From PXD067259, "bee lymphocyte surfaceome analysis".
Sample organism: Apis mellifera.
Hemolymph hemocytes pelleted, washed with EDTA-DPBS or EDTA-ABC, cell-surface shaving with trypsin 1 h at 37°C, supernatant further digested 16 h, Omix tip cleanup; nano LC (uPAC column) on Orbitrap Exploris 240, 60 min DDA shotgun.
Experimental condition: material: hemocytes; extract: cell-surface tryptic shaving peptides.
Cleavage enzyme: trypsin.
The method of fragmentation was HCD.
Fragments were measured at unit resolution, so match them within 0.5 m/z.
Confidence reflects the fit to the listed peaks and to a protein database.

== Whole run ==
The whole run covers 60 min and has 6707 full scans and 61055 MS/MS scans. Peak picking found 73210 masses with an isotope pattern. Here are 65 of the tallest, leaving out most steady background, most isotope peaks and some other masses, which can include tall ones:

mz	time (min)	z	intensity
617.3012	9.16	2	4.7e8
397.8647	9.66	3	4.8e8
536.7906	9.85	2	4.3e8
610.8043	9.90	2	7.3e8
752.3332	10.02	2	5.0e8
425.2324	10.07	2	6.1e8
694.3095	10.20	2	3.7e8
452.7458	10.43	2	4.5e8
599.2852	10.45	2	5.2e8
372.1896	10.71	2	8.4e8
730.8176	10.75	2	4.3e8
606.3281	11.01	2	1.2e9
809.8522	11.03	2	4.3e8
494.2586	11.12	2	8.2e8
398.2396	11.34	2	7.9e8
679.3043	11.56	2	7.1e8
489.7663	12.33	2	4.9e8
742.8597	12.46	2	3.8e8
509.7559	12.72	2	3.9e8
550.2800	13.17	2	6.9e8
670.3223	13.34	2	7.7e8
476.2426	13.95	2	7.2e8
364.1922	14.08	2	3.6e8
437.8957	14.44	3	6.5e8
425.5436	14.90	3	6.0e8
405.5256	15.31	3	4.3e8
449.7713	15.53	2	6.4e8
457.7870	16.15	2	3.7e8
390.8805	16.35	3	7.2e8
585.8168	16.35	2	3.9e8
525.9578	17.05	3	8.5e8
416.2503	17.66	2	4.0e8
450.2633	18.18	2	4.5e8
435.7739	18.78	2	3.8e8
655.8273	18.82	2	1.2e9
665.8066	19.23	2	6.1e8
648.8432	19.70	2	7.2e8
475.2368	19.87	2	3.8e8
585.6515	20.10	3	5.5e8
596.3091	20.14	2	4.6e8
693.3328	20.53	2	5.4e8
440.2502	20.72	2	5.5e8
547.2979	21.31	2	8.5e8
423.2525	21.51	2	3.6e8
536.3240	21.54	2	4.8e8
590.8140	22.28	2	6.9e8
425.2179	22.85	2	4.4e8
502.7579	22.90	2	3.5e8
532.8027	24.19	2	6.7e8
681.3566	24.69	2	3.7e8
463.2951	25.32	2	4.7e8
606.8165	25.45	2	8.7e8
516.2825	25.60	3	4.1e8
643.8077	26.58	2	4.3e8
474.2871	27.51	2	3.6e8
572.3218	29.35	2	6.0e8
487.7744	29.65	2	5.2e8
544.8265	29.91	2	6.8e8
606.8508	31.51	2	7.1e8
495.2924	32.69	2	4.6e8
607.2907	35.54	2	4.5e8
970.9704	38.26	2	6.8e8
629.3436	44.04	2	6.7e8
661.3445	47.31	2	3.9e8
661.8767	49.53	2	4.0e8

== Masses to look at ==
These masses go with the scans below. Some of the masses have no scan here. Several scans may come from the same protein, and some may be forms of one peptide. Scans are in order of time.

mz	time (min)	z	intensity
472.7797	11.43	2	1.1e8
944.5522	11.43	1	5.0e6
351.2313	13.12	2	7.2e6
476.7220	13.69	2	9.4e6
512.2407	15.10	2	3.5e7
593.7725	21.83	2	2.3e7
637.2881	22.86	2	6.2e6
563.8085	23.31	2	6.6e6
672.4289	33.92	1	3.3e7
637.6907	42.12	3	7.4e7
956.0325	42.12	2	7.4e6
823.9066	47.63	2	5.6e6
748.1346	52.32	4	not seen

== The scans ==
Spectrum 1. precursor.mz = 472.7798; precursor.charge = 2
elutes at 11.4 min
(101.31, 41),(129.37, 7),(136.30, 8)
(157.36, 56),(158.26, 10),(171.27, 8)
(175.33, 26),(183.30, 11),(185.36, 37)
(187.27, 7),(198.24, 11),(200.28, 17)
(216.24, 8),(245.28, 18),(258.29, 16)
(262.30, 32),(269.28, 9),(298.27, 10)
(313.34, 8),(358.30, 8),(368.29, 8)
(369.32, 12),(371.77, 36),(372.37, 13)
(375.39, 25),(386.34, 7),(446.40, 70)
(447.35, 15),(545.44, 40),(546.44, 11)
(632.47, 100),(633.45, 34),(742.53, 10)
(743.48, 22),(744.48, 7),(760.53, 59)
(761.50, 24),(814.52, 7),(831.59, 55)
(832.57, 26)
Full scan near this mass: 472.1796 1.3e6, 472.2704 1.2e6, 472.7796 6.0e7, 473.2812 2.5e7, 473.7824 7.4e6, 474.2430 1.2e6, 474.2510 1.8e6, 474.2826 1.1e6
Annotated peaks: 175.33 is y1; 262.30 is y2; 375.39 is y3; 446.40 is y4; 545.44 is y5; 632.47 is y6; 760.53 is y7; 831.59 is y8; 185.36 is b2; 313.34 is b3; 245.28 is y2-NH3; 358.30 is y3-NH3; 743.48 is y7-NH3; 814.52 is y8-NH3; 157.36 is a2 or y1-H2O; 742.53 is y7-H2O or a8; 447.35 is y4 isotope; 546.44 is y5 isotope; 633.45 is y6 isotope; 744.48 is y7-NH3 isotope; 761.50 is y7 isotope; 832.57 is y8 isotope
Leading candidate: IAQSVAISR [very high, 99%]
Protein: glutathione transferase (LOC552283, A0A7M7L0F8)

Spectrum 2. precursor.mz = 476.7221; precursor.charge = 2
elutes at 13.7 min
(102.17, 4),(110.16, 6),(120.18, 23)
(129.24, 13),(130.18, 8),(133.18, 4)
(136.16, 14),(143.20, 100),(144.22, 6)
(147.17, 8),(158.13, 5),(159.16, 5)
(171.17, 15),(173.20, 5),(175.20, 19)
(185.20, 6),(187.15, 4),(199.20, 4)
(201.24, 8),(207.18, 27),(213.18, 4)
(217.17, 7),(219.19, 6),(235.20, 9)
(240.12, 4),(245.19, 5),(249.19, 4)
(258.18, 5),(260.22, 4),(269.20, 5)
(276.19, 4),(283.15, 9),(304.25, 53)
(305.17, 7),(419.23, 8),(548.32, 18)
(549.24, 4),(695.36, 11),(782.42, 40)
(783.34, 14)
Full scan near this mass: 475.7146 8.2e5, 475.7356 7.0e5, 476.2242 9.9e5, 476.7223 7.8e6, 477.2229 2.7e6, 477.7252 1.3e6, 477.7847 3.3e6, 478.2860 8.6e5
Annotated peaks: 175.20 is y1; 304.25 is y2; 419.23 is y3; 548.32 is y4; 695.36 is y5; 782.42 is y6; 171.17 is b2; 258.18 is b3; 158.13 is y1-NH3; 240.12 is b3-H2O; 143.20 is a2; 120.18 is Imm-F; 549.24 is y4 isotope; 783.34 is y6 isotope
Leading candidate: GISFEDER [very high, 99%]
Protein: glutathione transferase (LOC552283, A0A7M7L0F8)

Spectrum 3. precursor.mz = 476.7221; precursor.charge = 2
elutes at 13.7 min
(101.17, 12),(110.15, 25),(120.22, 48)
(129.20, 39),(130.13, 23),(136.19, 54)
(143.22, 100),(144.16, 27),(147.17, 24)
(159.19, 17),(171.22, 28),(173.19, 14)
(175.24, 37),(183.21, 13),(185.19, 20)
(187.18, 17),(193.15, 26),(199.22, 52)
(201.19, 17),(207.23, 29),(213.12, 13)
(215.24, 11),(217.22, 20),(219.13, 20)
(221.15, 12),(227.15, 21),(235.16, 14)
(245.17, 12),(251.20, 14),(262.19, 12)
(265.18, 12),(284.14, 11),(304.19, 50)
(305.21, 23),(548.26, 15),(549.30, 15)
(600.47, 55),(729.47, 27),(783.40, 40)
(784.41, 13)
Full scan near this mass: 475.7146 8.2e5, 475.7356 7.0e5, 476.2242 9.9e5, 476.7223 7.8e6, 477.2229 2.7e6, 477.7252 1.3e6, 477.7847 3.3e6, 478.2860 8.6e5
Same precursor as scan 2 and at about the same time. Recurring here: scan 2's b2, y1, y2 and y4.
Annotated peaks: 175.24 is y1; 304.19 is y2; 548.26 is y4; 171.22 is b2; 143.22 is a2; 120.22 is Imm-F
Leading candidate: GISFEDER [high, 95%]
Protein: glutathione transferase (LOC552283, A0A7M7L0F8)

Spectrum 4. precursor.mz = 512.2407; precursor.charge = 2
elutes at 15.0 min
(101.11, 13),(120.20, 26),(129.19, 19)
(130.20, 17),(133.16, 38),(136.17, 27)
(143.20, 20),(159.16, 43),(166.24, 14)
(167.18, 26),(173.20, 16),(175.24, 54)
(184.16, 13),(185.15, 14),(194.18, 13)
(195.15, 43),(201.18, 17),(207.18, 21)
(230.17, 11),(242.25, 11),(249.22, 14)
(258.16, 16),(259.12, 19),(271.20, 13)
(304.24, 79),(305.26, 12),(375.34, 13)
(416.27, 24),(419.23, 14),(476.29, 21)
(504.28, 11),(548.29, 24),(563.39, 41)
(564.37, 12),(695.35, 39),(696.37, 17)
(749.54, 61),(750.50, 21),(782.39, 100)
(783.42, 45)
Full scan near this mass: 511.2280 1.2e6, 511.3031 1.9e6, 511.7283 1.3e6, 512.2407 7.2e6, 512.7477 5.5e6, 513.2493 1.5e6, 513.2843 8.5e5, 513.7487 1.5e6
Relative to scan 2, the neutral mass is about 71.04 Da heavier. Recurring here: scan 2's y1, y2, y3, y4, y5 and y6. Moved by the same mass: that scan's b2 to 242.25 (b3 here).
Annotated peaks: 175.24 is y1; 304.24 is y2; 419.23 is y3; 548.29 is y4; 695.35 is y5; 782.39 is y6; 129.19 is b2; 242.25 is b3; 476.29 is b5; 101.11 is a2; 120.20 is Imm-F; 696.37 is y5 isotope; 783.42 is y6 isotope
Leading candidate: AGISFEDER [very high, 99%]
Protein: glutathione transferase (LOC552283, A0A7M7L0F8)

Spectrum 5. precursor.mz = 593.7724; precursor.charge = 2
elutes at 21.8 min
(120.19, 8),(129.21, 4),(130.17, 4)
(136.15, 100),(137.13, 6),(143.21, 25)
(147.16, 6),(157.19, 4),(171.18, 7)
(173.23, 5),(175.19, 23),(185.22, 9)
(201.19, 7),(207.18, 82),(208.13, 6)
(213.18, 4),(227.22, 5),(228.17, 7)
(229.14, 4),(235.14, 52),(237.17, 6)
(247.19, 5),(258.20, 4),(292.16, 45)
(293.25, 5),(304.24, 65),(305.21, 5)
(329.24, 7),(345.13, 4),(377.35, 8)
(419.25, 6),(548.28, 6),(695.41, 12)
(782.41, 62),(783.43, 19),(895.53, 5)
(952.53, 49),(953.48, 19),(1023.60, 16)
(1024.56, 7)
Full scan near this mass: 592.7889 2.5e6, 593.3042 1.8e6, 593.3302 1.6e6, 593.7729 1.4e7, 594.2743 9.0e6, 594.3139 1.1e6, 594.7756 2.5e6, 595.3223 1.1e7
Compared with scan 4, the neutral mass is about 163.06 Da heavier. The peaks in common include scan 4's y1, y2, y3, y4, y5 and y6. Moved by the same mass: that scan's b2 to 292.16 (b3 here).
Annotated peaks: 175.19 is y1; 304.24 is y2; 419.25 is y3; 548.28 is y4; 695.41 is y5; 782.41 is y6; 895.53 is y7; 952.53 is y8; 1023.60 is y9; 235.14 is b2; 292.16 is b3; 157.19 is y1-H2O; 207.18 is a2; 377.35 is a4; 120.19 is Imm-F; 783.43 is y6 isotope; 953.48 is y8 isotope; 1024.56 is y9 isotope
Leading candidate: YAGISFEDER [very high, 99%]
Protein: glutathione transferase (LOC552283, A0A7M7L0F8)

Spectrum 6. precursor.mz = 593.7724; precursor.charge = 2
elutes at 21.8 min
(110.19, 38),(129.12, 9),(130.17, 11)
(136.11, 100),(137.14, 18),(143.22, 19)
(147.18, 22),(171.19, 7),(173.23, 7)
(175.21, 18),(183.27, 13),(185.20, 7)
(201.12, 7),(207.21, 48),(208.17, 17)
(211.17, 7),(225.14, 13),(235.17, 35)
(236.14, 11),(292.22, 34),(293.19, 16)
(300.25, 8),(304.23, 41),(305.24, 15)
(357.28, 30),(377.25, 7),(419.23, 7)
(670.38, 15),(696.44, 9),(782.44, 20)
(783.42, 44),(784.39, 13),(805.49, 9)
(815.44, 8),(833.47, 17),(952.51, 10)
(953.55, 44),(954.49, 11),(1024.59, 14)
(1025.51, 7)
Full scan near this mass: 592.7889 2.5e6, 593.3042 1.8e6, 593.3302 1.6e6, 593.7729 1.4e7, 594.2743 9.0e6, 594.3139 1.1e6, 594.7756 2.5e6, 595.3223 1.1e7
Same precursor as scan 5 and at about the same time. Shared peaks include scan 5's b2, b3, y1, y2, y3, y6 and y8.
Annotated peaks: 175.21 is y1; 304.23 is y2; 419.23 is y3; 782.44 is y6; 952.51 is y8; 235.17 is b2; 292.22 is b3; 207.21 is a2; 377.25 is a4
Leading candidate: YAGISFEDER [very high, 99%]
Protein: glutathione transferase (LOC552283, A0A7M7L0F8)

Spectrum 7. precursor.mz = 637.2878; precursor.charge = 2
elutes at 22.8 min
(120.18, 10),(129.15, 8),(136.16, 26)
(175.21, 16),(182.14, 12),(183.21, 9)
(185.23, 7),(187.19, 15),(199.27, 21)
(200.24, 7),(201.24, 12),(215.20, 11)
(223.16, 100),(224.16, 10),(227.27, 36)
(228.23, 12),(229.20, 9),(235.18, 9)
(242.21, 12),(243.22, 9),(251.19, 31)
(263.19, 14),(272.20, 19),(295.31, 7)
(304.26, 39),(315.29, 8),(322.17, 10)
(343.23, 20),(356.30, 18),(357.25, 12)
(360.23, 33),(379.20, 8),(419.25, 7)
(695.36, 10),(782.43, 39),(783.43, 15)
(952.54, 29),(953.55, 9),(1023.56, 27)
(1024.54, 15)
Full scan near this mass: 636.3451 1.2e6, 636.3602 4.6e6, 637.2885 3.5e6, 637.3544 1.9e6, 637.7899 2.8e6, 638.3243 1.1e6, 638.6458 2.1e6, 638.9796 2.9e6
Compared with scan 5, the neutral mass is about 87.03 Da heavier. The peaks in common include scan 5's y1, y2, y3, y5, y6, y8 and y9. Shifted by that mass: scan 5's b2 to 322.17 (b3 here), b3 to 379.20 (b4 here).
Annotated peaks: 175.21 is y1; 304.26 is y2; 419.25 is y3; 695.36 is y5; 782.43 is y6; 952.54 is y8; 1023.56 is y9; 251.19 is b2; 322.17 is b3; 379.20 is b4; 223.16 is a2; 120.18 is Imm-F; 136.16 is Imm-Y; 783.43 is y6 isotope; 953.55 is y8 isotope; 1024.54 is y9 isotope
Leading candidate: SYAGISFEDER [very high, 99%]
Protein: glutathione transferase (LOC552283, A0A7M7L0F8)

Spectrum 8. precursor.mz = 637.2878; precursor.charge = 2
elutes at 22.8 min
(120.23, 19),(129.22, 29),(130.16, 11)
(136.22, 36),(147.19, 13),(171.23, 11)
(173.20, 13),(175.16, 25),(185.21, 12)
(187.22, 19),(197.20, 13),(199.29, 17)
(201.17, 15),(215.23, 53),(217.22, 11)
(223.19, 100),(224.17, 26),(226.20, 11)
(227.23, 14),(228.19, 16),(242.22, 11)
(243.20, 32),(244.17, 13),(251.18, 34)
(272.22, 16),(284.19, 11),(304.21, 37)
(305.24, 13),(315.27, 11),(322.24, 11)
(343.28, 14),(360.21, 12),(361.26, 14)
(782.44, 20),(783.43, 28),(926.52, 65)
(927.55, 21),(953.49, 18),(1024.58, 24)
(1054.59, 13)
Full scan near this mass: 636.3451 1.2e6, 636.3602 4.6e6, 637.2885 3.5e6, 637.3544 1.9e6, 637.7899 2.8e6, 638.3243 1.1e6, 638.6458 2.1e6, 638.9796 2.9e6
Same precursor as scan 7 and at about the same time. Shared peaks include scan 7's b2, b3, y1, y2 and y6.
Annotated peaks: 175.16 is y1; 304.21 is y2; 782.44 is y6; 251.18 is b2; 322.24 is b3; 361.26 is b4-H2O; 223.19 is a2; 120.23 is Imm-F; 136.22 is Imm-Y
Leading candidate: SYAGISFEDER [very high, 99%]
Protein: glutathione transferase (LOC552283, A0A7M7L0F8)

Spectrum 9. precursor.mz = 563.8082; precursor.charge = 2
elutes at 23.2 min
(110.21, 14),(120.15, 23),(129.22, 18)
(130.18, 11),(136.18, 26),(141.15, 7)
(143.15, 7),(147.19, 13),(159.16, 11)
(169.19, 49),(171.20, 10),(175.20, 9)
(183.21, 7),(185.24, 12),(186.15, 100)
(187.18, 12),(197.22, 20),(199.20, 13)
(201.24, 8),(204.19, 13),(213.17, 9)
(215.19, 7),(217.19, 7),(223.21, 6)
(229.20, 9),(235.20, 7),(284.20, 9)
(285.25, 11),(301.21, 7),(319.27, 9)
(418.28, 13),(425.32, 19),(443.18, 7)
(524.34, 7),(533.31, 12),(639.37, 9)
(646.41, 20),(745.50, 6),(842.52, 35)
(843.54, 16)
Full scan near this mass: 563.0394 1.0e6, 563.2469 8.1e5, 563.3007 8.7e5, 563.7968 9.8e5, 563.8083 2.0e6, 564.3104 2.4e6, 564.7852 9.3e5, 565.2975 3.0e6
Annotated peaks: 147.19 is y1; 204.19 is y2; 319.27 is y3; 418.28 is y4; 533.31 is y5; 646.41 is y6; 745.50 is y7; 842.52 is y8; 186.15 is b2; 285.25 is b3; 129.22 is y1-H2O; 301.21 is y3-H2O; 169.19 is b2-NH3; 843.54 is y8 isotope
Leading candidate: GQVPVLDVDGK [very high, 99%]
Protein: glutathione transferase (LOC552283, A0A7M7L0F8)

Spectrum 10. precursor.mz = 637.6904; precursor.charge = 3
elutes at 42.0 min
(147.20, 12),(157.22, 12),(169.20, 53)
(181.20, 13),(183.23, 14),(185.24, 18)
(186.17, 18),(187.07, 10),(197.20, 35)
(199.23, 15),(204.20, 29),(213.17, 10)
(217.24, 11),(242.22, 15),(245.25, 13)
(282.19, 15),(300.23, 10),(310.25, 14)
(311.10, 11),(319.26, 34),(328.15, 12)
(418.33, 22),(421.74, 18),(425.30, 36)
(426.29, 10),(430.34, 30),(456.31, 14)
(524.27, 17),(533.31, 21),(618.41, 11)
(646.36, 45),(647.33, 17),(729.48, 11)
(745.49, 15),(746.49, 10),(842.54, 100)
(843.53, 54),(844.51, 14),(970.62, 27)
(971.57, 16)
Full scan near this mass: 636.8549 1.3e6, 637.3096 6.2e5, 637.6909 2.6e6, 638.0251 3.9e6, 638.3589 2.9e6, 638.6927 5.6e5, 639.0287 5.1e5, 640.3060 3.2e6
Against scan 9, the neutral mass is about 784.45 Da heavier. The peaks in common include that scan's y1, y2, y3, y4, y5, y6 and y7. Shifted by that mass: scan 9's b2 to 970.62 (b9 here).
Annotated peaks: 147.20 is y1; 204.20 is y2; 319.26 is y3; 418.33 is y4; 533.31 is y5; 646.36 is y6; 745.49 is y7; 242.22 is b2; 970.62 is b9; 524.27 is b5-NH3; 421.74 is b8++ or y8++; 842.54 is y8 or b8; 647.33 is y6 isotope; 971.57 is b9 isotope
Leading candidate: IKPTTPFGQVPVLDVDGK [very high, 99%]
Protein: glutathione transferase (LOC552283, A0A7M7L0F8)

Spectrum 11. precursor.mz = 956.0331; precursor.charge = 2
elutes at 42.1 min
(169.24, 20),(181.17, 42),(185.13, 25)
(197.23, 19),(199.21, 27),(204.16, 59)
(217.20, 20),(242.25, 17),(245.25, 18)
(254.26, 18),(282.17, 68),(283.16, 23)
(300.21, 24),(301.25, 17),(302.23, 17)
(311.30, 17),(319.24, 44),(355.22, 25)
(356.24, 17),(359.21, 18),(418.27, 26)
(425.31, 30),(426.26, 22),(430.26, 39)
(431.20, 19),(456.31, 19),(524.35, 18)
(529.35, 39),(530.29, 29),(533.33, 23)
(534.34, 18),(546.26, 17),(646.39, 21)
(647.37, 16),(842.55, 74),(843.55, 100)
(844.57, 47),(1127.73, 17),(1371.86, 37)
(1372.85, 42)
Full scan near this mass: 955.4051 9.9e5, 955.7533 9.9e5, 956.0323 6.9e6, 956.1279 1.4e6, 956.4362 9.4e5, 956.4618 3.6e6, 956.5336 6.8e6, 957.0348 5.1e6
Same neutral mass as scan 10, in a different charge state and at about the same time. Recurring here: scan 10's b2, y2, y3, y4, y5 and y6.
Annotated peaks: 204.16 is y2; 319.24 is y3; 418.27 is y4; 533.33 is y5; 646.39 is y6; 242.25 is b2; 524.35 is b5-NH3; 311.30 is a3; 842.55 is y8 or b8
Leading candidate: IKPTTPFGQVPVLDVDGK [high, 90%]
Protein: glutathione transferase (LOC552283, A0A7M7L0F8)

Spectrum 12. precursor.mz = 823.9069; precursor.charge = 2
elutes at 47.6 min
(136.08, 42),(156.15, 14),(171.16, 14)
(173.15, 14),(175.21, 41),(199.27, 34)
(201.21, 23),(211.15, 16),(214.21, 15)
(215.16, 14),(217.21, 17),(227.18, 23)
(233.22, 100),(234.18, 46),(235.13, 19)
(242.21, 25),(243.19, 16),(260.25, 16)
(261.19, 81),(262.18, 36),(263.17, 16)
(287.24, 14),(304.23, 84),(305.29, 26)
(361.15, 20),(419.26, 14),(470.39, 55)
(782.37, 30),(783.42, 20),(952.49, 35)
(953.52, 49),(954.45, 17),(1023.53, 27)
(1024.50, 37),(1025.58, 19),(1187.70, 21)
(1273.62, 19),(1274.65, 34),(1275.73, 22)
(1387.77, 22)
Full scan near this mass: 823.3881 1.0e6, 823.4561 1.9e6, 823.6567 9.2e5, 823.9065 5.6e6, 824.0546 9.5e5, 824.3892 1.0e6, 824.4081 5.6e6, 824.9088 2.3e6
Against scan 7, the neutral mass is about 373.24 Da heavier. Shared peaks include scan 7's y1, y2, y3, y6, y8 and y9.
Annotated peaks: 175.21 is y1; 304.23 is y2; 419.26 is y3; 782.37 is y6; 952.49 is y8; 1023.53 is y9; 1273.62 is y11; 261.19 is b2; 287.24 is y2-NH3; 233.22 is a2; 136.08 is Imm-Y; 783.42 is y6 isotope
Leading candidate: FLLSYAGISFEDER [very high, 99%]
Protein: glutathione transferase (LOC552283, A0A7M7L0F8)

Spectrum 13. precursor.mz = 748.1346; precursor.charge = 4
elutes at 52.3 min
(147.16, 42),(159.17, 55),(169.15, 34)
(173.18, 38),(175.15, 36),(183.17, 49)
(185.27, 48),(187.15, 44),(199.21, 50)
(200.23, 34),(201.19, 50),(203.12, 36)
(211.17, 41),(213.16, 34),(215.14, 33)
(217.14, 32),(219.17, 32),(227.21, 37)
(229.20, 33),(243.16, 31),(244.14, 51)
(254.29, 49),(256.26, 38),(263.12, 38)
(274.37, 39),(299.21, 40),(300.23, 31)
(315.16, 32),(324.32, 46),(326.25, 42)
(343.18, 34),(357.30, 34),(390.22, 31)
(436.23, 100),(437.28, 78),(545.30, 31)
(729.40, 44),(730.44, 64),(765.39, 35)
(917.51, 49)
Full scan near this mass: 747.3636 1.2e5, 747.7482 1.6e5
Annotated peaks: none
Leading candidate: no reliable match

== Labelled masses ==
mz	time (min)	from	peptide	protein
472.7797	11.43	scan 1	IAQSVAISR	glutathione transferase (A0A7M7L0F8)
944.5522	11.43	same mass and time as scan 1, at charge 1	IAQSVAISR	glutathione transferase (A0A7M7L0F8)
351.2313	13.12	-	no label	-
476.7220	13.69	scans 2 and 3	GISFEDER	glutathione transferase (A0A7M7L0F8)
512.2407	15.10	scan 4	AGISFEDER	glutathione transferase (A0A7M7L0F8)
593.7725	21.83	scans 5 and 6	YAGISFEDER	glutathione transferase (A0A7M7L0F8)
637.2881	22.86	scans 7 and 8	SYAGISFEDER	glutathione transferase (A0A7M7L0F8)
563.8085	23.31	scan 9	GQVPVLDVDGK	glutathione transferase (A0A7M7L0F8)
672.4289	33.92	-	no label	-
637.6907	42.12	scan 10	IKPTTPFGQVPVLDVDGK	glutathione transferase (A0A7M7L0F8)
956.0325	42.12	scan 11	IKPTTPFGQVPVLDVDGK	glutathione transferase (A0A7M7L0F8)
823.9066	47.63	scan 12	FLLSYAGISFEDER	glutathione transferase (A0A7M7L0F8)
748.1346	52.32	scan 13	no label	-

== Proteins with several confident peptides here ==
- Scans 1, 2, 3, 4, 5, 6, 7, 8, 9, 10, 11 and 12: 8 peptides of glutathione transferase (LOC552283, A0A7M7L0F8). These scans cover residues 248-261, 270-287 and 289-297 of its 430 residues.